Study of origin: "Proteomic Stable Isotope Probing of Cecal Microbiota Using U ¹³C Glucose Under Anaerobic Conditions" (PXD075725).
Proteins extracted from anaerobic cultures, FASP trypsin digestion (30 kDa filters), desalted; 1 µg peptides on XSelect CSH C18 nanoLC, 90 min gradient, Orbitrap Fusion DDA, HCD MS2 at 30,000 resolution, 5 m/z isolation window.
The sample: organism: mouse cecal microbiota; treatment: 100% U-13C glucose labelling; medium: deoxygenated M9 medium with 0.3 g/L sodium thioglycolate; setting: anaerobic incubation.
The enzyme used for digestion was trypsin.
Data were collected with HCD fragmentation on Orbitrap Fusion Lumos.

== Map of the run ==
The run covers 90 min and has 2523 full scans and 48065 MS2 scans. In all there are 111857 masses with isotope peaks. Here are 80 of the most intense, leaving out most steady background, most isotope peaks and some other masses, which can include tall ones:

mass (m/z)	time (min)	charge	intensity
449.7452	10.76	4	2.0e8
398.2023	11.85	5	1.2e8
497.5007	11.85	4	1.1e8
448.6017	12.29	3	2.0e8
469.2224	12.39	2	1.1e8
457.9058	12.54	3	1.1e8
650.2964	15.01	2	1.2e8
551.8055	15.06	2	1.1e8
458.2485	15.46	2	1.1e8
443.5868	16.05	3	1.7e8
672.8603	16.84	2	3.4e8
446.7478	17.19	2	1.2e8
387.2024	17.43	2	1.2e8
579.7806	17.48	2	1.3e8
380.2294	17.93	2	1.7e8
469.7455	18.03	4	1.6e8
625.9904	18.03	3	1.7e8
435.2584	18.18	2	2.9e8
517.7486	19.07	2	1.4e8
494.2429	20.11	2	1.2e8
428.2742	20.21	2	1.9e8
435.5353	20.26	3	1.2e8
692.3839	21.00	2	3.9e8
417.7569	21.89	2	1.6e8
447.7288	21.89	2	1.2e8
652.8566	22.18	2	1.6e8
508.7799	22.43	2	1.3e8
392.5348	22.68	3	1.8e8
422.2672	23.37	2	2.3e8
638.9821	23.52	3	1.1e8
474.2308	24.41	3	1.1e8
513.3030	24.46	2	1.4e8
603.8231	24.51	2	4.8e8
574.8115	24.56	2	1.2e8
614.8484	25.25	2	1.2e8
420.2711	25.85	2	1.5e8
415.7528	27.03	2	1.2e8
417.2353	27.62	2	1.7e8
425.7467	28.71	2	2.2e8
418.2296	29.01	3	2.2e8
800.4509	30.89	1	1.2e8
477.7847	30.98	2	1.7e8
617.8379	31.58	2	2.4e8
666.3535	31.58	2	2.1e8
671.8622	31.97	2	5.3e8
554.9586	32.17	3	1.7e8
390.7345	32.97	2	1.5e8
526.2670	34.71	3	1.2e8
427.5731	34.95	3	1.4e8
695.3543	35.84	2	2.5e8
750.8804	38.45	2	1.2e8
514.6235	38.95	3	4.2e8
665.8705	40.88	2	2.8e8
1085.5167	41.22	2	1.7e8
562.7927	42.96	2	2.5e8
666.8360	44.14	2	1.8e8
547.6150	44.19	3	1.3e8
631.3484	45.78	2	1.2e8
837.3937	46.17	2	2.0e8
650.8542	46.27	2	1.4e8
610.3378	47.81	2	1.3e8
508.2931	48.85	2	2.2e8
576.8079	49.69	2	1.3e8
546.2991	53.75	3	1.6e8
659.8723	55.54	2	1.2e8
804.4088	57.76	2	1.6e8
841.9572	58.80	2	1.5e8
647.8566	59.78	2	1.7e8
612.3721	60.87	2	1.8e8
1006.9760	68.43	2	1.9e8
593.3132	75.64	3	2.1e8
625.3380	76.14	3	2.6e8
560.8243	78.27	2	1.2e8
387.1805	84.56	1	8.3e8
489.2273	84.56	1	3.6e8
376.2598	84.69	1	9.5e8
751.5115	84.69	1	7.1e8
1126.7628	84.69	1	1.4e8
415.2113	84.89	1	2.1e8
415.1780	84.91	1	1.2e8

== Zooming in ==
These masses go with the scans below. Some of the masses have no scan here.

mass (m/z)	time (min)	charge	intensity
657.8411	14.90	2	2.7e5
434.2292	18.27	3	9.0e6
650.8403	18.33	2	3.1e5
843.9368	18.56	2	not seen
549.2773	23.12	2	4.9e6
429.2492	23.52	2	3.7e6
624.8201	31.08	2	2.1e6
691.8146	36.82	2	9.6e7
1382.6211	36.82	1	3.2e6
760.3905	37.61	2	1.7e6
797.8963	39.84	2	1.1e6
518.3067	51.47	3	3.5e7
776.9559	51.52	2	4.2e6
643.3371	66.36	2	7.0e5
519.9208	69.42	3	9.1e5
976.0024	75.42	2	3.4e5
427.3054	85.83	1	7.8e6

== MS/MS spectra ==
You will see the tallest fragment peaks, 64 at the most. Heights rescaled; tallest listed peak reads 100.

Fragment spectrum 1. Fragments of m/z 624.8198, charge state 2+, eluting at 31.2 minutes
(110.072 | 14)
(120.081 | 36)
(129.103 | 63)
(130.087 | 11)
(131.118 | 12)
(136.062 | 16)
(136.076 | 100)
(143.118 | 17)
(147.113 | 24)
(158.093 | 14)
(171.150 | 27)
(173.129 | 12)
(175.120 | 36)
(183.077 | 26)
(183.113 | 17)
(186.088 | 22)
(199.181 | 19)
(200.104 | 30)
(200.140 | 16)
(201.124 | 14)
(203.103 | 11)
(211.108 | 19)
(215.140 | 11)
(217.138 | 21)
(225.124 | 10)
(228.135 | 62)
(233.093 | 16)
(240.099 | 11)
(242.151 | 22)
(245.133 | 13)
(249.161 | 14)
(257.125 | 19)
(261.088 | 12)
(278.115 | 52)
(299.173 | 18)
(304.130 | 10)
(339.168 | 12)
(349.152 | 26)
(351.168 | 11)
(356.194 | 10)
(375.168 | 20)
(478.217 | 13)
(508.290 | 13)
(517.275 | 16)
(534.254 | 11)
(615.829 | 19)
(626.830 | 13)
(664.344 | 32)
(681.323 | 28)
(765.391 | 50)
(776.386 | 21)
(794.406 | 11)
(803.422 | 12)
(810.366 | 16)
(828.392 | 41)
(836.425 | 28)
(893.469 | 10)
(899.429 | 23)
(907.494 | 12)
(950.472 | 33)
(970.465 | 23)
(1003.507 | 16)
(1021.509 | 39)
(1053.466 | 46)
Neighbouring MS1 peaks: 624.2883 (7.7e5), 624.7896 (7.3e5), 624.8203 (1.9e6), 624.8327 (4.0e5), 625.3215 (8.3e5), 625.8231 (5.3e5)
Putative peptide: LNANATFNIDR, secure
Fragment ions: 120.081 [imm(F)]; 158.093 [y1-NH3]; 175.120 [y1]; 200.140 [a2]; 211.108 [b2-NH3]; 228.135 [b2]; 257.125 [int. ANA]; 299.173 [b3]; 517.275 [y4]; 664.344 [y5]; 765.391 [y6]; 836.425 [y7]; 950.472 [y8]; 1003.507 [y9-H2O]; 1021.509 [y9]
Probably co-isolated: YNAAFFNDASK (2+, m/z 624.29): 147.113 [y1]; 278.115 [b2]; 349.152 [b3]; 534.254 [y5]; 681.323 [y6]; 828.392 [y7]; 899.429 [y8]; 970.465 [y9]

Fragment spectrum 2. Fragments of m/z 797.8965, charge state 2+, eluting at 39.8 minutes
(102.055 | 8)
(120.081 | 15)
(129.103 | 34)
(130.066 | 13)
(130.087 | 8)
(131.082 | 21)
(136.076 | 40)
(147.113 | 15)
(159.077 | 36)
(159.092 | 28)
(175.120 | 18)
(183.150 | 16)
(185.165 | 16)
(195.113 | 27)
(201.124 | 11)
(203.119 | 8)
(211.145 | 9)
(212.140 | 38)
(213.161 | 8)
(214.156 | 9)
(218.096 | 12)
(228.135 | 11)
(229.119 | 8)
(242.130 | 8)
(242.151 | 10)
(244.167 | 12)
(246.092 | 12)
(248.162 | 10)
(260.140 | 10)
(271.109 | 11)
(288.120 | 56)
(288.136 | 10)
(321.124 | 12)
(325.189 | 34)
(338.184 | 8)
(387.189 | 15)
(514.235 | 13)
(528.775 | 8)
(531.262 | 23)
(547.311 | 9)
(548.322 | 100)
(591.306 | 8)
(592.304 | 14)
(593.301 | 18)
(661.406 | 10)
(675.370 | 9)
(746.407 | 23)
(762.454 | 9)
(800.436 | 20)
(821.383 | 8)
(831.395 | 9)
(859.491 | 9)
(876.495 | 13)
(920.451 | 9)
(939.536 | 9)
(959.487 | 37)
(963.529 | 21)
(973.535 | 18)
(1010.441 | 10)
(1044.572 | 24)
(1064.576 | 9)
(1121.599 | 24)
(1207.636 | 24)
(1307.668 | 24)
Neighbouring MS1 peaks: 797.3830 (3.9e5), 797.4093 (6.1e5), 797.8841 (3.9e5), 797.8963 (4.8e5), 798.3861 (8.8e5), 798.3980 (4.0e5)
Putative peptide: WTGEGTSNTIPIYR, secure
Fragment ions: 102.055 [imm(E)]; 136.076 [imm(Y)]; 159.092 [imm(W)]; 175.120 [y1]; 260.140 [a2]; 288.120 [int. TGE]; 288.136 [b2]; 338.184 [y2]; 548.322 [y4]; 661.406 [y5]; 762.454 [y6]; 876.495 [y7]; 963.529 [y8]; 1064.576 [y9]; 1121.599 [y10]; 1307.668 [y12]

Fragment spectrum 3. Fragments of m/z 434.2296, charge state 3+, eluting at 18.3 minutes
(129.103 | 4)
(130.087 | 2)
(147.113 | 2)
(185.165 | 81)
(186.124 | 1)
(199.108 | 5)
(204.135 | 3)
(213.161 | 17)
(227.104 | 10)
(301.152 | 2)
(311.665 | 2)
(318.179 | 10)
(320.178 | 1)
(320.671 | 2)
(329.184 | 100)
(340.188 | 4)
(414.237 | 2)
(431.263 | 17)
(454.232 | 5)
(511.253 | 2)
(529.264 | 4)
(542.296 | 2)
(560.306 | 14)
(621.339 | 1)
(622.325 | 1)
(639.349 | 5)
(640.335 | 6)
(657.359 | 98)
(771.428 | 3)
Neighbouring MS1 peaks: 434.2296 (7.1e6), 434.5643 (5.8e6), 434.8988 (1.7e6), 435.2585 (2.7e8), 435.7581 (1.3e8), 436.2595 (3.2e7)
Putative peptide: no confident match

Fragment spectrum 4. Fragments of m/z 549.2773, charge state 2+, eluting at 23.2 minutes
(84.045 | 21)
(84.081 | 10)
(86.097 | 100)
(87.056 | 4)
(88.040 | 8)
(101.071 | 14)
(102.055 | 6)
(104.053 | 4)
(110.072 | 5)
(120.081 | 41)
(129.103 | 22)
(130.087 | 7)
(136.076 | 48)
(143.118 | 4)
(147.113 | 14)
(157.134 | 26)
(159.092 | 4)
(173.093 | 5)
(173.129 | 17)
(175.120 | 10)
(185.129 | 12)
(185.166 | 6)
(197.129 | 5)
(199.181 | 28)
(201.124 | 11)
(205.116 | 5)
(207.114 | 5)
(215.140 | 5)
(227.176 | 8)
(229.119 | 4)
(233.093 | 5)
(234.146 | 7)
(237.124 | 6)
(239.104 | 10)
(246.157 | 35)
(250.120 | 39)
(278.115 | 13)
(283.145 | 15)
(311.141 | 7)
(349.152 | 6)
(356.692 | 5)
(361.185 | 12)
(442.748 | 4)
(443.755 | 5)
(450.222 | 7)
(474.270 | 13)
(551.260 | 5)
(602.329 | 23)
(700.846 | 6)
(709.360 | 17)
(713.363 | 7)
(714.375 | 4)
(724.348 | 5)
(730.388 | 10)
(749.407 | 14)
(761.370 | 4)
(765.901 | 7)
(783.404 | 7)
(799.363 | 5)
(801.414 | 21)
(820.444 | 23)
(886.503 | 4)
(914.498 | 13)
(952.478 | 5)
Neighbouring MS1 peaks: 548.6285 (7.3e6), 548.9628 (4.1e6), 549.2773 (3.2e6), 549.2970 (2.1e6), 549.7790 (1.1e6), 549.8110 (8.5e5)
Putative peptide: NYASLVTDSK, secure
Fragment ions: 84.081 [imm(K-NH3)]; 86.097 [imm(L/I)]; 87.056 [a1]; 88.040 [imm(D)]; 129.103 [y1-H2O]; 130.087 [y1-NH3]; 136.076 [imm(Y)]; 147.113 [y1]; 234.146 [y2]; 250.120 [a2]; 278.115 [b2]; 349.152 [b3]; 450.222 [y4]; 749.407 [y7]; 820.444 [y8]
Probably co-isolated: IISRDESLQQIDAR (3+, m/z 548.63): 175.120 [y1]; 227.176 [b2]; 246.157 [y2]; 361.185 [y3]; 474.270 [y4]; 602.329 [y5]; 730.388 [y6]; 801.414 [b7]; 914.498 [b8]

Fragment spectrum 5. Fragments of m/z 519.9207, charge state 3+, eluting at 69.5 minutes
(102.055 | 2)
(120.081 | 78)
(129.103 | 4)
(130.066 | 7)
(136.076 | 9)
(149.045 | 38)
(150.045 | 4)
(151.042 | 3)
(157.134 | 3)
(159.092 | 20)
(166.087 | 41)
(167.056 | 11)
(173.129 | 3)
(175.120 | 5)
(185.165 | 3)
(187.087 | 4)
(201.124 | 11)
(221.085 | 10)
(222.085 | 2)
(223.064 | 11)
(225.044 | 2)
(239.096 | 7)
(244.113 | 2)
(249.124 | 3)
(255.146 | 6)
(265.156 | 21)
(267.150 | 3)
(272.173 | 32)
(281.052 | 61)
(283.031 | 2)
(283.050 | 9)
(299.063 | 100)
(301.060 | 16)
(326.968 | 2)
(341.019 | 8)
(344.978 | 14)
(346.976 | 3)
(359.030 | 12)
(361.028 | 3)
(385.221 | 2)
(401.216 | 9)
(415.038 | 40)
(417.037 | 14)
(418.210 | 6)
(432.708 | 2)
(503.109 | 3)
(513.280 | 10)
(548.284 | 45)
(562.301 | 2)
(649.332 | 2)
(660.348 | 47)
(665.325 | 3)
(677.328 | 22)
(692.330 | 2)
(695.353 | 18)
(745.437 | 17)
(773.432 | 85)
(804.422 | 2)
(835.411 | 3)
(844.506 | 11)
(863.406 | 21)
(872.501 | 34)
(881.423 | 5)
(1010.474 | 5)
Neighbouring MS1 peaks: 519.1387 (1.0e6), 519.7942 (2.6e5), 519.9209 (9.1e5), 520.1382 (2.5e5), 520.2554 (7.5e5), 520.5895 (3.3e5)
Putative peptide: DIRYEWFFEPR, secure
Fragment ions: 102.055 [imm(E)]; 120.081 [imm(F)]; 136.076 [imm(Y)]; 159.092 [imm(W)]; 175.120 [y1]; 201.124 [a2]; 255.146 [y2-NH3]; 272.173 [y2]; 385.221 [b3]; 401.216 [y3]; 432.708 [y6-NH3²⁺]; 548.284 [b4]; 562.301 [int. IRYE]; 649.332 [a5]; 665.325 [y9²⁺]; 677.328 [b5]; 692.330 [b10²⁺]; 695.353 [y5]; 835.411 [a6]; 863.406 [b6]; 1010.474 [b7]

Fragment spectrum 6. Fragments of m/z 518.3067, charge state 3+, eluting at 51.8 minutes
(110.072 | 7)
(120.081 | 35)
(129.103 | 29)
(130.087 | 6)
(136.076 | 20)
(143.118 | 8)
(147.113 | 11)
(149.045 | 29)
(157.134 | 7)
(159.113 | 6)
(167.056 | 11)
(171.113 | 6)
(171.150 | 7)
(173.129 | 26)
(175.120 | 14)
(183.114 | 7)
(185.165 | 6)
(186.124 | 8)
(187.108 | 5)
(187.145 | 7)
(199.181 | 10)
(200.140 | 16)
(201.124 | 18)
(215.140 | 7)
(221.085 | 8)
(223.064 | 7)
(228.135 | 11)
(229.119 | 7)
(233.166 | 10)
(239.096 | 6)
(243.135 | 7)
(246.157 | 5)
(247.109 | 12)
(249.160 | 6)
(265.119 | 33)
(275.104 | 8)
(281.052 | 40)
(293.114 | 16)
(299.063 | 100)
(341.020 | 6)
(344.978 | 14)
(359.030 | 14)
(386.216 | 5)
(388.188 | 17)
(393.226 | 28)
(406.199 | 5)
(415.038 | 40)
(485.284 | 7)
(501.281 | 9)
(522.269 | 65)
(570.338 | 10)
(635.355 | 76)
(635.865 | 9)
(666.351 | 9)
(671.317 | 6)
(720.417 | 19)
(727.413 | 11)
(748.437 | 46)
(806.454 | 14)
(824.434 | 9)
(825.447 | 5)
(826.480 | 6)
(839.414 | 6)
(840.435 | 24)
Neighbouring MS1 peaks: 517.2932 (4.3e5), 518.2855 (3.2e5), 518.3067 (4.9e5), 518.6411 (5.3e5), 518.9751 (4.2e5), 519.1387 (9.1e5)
Putative peptide: LGLSLDKVEIVNPR, probable
Fragment ions: 143.118 [a2]; 171.113 [b2]; 175.120 [y1]; 386.216 [y3]; 485.284 [y4]; 720.417 [y13²⁺]; 727.413 [y6]; 826.480 [y7]

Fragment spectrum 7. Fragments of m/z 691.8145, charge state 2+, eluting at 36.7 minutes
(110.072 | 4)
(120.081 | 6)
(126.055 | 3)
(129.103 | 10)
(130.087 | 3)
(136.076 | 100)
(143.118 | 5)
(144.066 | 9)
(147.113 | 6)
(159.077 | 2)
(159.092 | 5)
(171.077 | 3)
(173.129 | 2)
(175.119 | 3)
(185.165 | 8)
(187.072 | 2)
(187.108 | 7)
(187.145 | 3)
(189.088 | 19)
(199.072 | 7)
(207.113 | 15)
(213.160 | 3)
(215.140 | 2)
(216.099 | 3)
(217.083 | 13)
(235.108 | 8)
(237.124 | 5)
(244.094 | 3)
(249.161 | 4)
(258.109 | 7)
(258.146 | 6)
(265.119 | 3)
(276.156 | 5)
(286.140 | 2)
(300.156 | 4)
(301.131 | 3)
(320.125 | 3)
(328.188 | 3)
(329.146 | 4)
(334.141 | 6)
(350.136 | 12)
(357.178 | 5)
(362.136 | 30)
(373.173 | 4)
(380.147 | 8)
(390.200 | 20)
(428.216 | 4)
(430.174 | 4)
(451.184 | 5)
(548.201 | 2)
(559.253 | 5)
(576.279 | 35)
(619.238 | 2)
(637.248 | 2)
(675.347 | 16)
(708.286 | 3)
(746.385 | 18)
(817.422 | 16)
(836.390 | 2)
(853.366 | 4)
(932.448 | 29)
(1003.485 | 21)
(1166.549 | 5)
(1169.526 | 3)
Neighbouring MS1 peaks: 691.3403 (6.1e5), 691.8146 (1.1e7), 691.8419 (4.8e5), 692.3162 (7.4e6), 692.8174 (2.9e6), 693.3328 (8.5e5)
Putative peptide: DTYADAAVWNEK, secure
Fragment ions: 129.103 [y1-H2O]; 130.087 [y1-NH3]; 136.076 [imm(Y)]; 147.113 [y1]; 159.077 [int. AD-CO]; 159.092 [imm(W)]; 187.072 [int. AD]; 189.088 [a2]; 199.072 [b2-H2O]; 207.113 [int. YA-CO]; 216.099 [int. NE-CO]; 217.083 [b2]; 235.108 [int. YA]; 237.124 [int. TY-CO]; 244.094 [int. NE]; 258.109 [int. ADA]; 258.146 [y2-H2O]; 265.119 [int. TY]; 276.156 [y2]; 301.131 [int. WN]; 329.146 [int. ADAA]; 350.136 [int. YAD]; 357.178 [int. DAAV]; 362.136 [b3-H2O]; 373.173 [y3-NH3]; 380.147 [b3]; 390.200 [y3]; 430.174 [int. WNE]; 451.184 [b4]; 548.201 [b5-H2O]; 559.253 [y4-NH3]; 576.279 [y4]; 619.238 [b6-H2O]; 637.248 [b6]; 675.347 [y5]; 708.286 [b7]; 746.385 [y6]; 817.422 [y7]; 932.448 [y8]; 1003.485 [y9]; 1166.549 [y10]

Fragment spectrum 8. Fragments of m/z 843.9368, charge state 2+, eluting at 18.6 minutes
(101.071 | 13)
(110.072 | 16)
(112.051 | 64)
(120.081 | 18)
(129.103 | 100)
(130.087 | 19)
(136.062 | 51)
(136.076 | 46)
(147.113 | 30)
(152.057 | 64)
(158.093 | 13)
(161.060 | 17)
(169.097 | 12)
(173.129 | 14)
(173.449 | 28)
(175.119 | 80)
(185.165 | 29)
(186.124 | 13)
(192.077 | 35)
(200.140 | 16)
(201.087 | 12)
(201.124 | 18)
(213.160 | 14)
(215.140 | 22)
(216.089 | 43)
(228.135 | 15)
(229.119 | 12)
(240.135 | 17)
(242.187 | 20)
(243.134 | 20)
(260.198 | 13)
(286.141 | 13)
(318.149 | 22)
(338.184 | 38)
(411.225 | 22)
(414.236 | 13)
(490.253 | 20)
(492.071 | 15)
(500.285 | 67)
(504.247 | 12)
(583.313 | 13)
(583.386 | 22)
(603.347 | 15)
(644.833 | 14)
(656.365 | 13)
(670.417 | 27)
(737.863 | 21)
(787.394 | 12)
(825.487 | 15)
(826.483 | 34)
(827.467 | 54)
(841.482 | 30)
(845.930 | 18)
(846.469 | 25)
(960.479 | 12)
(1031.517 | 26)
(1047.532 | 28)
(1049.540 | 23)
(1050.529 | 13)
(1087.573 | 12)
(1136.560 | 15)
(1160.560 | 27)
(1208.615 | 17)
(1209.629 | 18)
Putative peptide: IVGEKEAQNDEISVR, secure
Fragment ions: 101.071 [imm(Q)]; 158.093 [y1-NH3]; 175.119 [y1]; 185.165 [a2]; 213.160 [b2]; 242.187 [a3]; 603.347 [y5]; 644.833 [y11²⁺]; 656.365 [b6]; 737.863 [y13²⁺]; 787.394 [y14²⁺]; 960.479 [y8]; 1031.517 [y9]; 1160.560 [y10]

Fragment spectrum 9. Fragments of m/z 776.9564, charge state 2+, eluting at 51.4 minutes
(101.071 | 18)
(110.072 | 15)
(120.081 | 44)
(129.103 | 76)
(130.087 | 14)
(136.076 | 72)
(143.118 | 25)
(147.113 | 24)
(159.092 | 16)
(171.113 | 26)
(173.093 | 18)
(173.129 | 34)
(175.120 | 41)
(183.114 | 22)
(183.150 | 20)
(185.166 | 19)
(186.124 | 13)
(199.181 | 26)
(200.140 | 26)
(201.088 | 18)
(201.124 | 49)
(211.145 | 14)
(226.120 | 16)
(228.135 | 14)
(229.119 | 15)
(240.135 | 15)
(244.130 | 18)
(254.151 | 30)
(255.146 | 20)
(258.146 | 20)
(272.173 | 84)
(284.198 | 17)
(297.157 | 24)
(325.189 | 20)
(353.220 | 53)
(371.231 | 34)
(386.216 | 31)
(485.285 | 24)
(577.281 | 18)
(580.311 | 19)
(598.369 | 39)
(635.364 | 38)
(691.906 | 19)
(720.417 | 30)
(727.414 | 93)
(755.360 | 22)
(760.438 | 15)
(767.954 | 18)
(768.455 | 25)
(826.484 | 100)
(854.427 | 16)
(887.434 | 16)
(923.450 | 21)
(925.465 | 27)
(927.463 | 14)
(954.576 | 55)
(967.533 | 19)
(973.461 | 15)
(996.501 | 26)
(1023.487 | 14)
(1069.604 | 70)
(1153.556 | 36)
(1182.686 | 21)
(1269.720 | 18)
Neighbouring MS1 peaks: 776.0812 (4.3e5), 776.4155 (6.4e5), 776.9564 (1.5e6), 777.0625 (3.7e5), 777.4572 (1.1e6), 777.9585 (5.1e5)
Same neutral mass as scan 6, in a different charge state and at about the same time. Shared peaks include that scan's b2, y1, y3, y4, y6, y7 and y13²⁺.
Putative peptide: LGLSLDKVEIVNPR, secure
Fragment ions: 143.118 [a2]; 171.113 [b2]; 173.129 [int. LS-CO]; 175.120 [y1]; 183.114 [int. LS-H2O]; 201.124 [int. LS]; 229.119 [int. LD]; 240.135 [int. GLS-H2O]; 244.130 [int. DK]; 255.146 [y2-NH3]; 258.146 [int. GLS]; 272.173 [y2]; 284.198 [b3]; 353.220 [b4-H2O]; 371.231 [b4]; 386.216 [y3]; 485.285 [y4]; 598.369 [y5]; 635.364 [y11²⁺]; 691.906 [y12²⁺]; 720.417 [y13²⁺]; 727.414 [y6]; 767.954 [parent-H2O²⁺]; 768.455 [parent-H2O²⁺ M+1]; 826.484 [y7]; 954.576 [y8]; 1069.604 [y9]; 1182.686 [y10]; 1269.720 [y11]

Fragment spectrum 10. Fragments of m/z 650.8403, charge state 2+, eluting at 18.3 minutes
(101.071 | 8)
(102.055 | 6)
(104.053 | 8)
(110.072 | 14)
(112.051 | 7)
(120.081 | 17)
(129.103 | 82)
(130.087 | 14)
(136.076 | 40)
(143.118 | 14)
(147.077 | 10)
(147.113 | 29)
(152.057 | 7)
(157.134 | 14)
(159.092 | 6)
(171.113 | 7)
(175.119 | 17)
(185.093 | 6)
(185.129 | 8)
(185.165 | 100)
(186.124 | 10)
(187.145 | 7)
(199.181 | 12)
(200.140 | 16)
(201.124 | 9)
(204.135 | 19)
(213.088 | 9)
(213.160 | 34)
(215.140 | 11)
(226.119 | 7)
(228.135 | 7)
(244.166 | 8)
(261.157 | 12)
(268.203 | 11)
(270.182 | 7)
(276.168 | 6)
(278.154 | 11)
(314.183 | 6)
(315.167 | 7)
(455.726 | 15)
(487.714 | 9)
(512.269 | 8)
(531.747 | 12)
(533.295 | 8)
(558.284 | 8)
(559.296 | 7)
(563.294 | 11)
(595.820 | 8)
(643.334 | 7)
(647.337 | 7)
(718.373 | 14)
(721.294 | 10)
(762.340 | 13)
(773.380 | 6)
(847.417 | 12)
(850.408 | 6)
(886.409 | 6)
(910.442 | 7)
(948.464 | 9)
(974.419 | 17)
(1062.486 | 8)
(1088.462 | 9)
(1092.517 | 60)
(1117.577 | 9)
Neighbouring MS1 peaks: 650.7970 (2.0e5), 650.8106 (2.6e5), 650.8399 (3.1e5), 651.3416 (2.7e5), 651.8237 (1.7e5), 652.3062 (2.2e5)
Putative peptide: no reliable match

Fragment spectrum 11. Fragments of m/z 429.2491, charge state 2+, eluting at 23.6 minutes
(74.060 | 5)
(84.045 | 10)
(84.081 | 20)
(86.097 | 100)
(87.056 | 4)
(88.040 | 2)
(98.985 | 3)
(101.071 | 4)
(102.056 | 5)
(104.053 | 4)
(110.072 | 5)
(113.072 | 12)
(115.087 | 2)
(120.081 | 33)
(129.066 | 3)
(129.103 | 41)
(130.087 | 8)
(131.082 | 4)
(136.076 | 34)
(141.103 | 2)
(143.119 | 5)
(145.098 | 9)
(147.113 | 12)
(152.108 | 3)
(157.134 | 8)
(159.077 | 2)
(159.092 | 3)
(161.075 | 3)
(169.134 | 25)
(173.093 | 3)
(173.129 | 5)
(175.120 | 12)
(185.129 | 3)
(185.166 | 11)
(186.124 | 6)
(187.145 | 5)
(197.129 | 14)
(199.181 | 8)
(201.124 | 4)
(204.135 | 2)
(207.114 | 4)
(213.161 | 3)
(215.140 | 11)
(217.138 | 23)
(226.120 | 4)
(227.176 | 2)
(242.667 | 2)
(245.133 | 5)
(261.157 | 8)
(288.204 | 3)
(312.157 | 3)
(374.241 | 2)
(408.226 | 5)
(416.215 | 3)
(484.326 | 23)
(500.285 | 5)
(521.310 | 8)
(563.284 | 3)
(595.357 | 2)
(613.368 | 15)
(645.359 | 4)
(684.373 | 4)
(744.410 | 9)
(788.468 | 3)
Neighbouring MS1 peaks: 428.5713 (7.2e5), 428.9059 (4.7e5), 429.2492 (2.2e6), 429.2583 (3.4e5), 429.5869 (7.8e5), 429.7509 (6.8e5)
Putative peptide: IMEPVIR, probable
Fragment ions: 84.045 [imm(E-H2O)]; 86.097 [imm(L/I)]; 102.056 [imm(E)]; 104.053 [imm(M)]; 175.120 [y1]; 217.138 [a2]; 242.667 [y4²⁺]; 245.133 [b2]; 288.204 [y2]; 484.326 [y4]; 595.357 [y5-H2O]; 613.368 [y5]; 744.410 [y6]

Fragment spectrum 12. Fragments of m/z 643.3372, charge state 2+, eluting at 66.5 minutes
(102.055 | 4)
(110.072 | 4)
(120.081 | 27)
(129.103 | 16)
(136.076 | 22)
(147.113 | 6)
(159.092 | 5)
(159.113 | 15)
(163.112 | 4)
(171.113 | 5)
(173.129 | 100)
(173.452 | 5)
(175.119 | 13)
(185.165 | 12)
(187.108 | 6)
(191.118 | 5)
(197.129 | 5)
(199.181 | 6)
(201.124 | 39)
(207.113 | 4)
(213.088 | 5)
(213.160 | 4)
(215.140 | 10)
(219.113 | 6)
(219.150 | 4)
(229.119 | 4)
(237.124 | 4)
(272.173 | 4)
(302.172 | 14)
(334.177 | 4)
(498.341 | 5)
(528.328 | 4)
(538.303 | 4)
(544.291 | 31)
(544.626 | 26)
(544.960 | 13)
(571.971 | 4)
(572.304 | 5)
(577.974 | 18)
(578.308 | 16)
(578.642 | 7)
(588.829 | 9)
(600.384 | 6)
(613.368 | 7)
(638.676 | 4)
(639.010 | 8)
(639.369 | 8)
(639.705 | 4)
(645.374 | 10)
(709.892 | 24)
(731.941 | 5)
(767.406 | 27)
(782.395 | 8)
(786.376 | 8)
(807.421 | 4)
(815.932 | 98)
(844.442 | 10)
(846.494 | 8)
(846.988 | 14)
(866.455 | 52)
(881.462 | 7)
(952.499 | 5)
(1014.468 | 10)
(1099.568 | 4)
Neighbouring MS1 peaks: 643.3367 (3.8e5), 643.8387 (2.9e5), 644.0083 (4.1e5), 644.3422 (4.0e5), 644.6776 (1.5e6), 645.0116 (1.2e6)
Putative peptide: SVFAVYTELEK, favoured
Fragment ions: 102.055 [imm(E)]; 120.081 [imm(F)]; 129.103 [y1-H2O]; 136.076 [imm(Y)]; 147.113 [y1]; 159.113 [a2]; 187.108 [b2]; 334.177 [b3]; 782.395 [y6]; 881.462 [y7]; 952.499 [y8]; 1099.568 [y9]

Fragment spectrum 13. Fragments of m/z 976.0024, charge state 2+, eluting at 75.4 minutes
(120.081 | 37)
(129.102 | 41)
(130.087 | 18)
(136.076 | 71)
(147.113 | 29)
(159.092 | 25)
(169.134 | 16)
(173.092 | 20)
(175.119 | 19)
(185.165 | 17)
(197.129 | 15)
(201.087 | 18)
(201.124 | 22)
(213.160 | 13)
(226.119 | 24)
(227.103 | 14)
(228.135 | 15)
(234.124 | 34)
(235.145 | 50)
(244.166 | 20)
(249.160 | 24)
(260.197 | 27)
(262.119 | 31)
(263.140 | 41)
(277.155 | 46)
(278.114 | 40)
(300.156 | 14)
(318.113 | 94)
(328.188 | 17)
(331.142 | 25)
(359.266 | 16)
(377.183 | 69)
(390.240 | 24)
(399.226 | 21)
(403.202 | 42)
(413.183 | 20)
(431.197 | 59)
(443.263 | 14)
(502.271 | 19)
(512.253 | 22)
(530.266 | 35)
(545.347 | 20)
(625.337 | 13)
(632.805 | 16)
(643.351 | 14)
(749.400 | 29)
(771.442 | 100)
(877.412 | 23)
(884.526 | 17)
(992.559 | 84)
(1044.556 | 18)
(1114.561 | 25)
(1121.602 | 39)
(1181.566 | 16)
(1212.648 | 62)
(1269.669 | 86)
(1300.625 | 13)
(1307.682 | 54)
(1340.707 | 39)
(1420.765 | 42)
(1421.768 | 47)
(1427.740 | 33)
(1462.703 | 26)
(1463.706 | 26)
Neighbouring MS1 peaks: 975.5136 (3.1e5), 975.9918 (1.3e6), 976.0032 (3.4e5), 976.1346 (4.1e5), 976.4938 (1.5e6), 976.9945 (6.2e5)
Putative peptide: VYNFSAGPAC(cam)LPEWVLK, probable
Fragment ions: 120.081 [imm(F)]; 129.102 [y1-H2O]; 130.087 [y1-NH3]; 136.076 [imm(Y)]; 147.113 [y1]; 159.092 [imm(W)]; 226.119 [int. AGP]; 235.145 [a2]; 260.197 [y2]; 263.140 [b2]; 359.266 [y3]; 377.183 [b3]; 413.183 [int. PEW]; 512.253 [int. PEWV]; 545.347 [y4]; 625.337 [int. PEWVL]; 771.442 [y6]; 884.526 [y7]; 1044.556 [y8]; 1212.648 [y10]; 1269.669 [y11]; 1340.707 [y12]; 1427.740 [y13]

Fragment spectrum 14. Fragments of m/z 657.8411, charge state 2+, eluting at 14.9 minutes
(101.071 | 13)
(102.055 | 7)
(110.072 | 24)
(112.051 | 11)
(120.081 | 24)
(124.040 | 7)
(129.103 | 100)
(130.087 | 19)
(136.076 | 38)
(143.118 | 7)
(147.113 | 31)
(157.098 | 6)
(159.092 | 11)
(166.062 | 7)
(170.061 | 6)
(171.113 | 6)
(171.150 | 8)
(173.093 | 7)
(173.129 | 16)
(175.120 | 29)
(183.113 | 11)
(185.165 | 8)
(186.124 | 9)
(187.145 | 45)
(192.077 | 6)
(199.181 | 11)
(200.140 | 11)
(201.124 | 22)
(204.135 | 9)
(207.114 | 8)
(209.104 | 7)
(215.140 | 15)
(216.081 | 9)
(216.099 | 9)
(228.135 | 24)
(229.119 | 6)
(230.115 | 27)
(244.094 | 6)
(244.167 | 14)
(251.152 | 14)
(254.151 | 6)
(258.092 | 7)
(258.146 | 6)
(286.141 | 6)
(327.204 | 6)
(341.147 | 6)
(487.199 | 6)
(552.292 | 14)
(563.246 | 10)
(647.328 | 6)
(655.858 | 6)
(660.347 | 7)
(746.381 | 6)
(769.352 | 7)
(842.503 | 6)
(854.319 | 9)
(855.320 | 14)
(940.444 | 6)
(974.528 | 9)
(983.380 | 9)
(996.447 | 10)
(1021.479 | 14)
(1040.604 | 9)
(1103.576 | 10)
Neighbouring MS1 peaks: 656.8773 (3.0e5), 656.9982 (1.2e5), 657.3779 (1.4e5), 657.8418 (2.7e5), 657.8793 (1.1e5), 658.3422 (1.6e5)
Putative peptide: DIQNALKDQNR, outside chance
Fragment ions: 101.071 [imm(Q)]; 175.120 [y1]; 201.124 [a2]; 229.119 [b2]; 660.347 [y5]

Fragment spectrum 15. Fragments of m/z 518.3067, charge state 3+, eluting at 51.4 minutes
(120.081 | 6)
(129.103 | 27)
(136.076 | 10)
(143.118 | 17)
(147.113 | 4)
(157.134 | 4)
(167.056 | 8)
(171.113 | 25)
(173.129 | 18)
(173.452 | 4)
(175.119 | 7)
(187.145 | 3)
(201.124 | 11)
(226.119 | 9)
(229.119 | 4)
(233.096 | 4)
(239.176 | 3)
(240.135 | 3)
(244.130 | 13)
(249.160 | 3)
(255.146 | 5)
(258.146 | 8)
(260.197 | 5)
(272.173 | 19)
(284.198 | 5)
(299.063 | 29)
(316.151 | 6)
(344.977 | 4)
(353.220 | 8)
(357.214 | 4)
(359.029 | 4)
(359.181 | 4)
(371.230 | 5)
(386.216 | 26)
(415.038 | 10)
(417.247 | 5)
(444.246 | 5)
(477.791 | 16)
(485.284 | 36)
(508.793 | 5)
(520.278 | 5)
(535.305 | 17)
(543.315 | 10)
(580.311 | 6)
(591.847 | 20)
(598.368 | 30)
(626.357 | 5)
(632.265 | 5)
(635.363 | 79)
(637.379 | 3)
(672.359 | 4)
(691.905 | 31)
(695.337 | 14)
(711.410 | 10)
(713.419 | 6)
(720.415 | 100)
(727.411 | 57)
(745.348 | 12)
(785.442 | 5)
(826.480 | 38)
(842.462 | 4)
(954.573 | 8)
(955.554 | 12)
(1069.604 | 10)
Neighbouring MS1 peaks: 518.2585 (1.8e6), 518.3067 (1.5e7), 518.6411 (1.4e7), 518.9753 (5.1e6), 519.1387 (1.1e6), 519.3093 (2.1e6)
The same precursor as scan 6 and at about the same time. Shared peaks include that scan's b2, y1, y3, y4, y6, y7 and y13²⁺.
Putative peptide: LGLSLDKVEIVNPR, secure
Fragment ions: 143.118 [a2]; 171.113 [b2]; 173.129 [int. LS-CO]; 175.119 [y1]; 201.124 [int. LS]; 229.119 [int. LD]; 240.135 [int. GLS-H2O]; 244.130 [int. DK]; 255.146 [y2-NH3]; 258.146 [int. GLS]; 272.173 [y2]; 284.198 [b3]; 316.151 [int. SLD]; 353.220 [b4-H2O]; 357.214 [int. LDK]; 371.230 [b4]; 386.216 [y3]; 444.246 [int. SLDK]; 477.791 [y8²⁺]; 485.284 [y4]; 535.305 [y9²⁺]; 591.847 [y10²⁺]; 598.368 [y5]; 626.357 [y11-H2O²⁺]; 635.363 [y11²⁺]; 691.905 [y12²⁺]; 711.410 [y13-H2O²⁺]; 720.415 [y13²⁺]; 727.411 [y6]; 826.480 [y7]; 954.573 [y8]; 955.554 [b9]; 1069.604 [y9]

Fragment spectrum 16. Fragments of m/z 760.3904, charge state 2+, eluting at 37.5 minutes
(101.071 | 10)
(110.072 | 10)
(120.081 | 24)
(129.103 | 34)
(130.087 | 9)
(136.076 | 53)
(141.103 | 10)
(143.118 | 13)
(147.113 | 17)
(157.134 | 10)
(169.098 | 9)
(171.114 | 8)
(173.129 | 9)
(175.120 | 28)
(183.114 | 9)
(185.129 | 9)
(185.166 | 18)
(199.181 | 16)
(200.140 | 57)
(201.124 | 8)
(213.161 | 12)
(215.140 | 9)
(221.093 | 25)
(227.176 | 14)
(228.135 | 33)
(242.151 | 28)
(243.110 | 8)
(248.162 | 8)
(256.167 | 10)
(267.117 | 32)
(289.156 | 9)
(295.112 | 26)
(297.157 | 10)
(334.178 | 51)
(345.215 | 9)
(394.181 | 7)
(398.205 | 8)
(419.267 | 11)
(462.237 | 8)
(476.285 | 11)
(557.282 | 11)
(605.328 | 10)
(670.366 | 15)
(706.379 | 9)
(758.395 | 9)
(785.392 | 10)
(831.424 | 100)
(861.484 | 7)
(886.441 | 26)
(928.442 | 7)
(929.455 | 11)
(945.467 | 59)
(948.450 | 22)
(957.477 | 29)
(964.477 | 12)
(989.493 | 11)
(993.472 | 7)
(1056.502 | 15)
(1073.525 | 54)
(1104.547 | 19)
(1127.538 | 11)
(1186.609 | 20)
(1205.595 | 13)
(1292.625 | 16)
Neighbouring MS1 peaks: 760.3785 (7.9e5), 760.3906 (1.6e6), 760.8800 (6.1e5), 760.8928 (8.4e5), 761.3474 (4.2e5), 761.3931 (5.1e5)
Putative peptide: YGIIQNPEETSIR, secure
Fragment ions: 101.071 [imm(Q)]; 136.076 [imm(Y)]; 175.120 [y1]; 221.093 [b2]; 334.178 [b3]; 476.285 [y4]; 605.328 [y5]; 831.424 [y7]; 928.442 [y8-NH3]; 945.467 [y8]; 1056.502 [y9-NH3]; 1073.525 [y9]; 1127.538 [b10-H2O]; 1186.609 [y10]
Probably co-isolated: NLSTFATDISHSAR (2+, m/z 760.38): 228.135 [b2]; 557.282 [y5]; 670.366 [y6]; 785.392 [y7]; 886.441 [y8]; 957.477 [y9]; 1104.547 [y10]; 1205.595 [y11]; 1292.625 [y12]

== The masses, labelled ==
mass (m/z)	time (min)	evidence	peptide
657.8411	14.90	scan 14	DIQNALKDQNR (only a guess)
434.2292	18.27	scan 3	unknown
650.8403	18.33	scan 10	unknown
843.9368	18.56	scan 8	IVGEKEAQNDEISVR
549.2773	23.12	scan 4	NYASLVTDSK
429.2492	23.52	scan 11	IMEPVIR
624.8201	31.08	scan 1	LNANATFNIDR
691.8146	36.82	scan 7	DTYADAAVWNEK
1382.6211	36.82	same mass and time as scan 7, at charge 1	DTYADAAVWNEK
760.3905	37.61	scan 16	YGIIQNPEETSIR
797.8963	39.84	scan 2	WTGEGTSNTIPIYR
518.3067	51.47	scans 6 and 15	LGLSLDKVEIVNPR
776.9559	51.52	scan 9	LGLSLDKVEIVNPR
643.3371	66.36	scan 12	SVFAVYTELEK (uncertain)
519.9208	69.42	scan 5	DIRYEWFFEPR
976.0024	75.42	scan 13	VYNFSAGPAC(cam)LPEWVLK
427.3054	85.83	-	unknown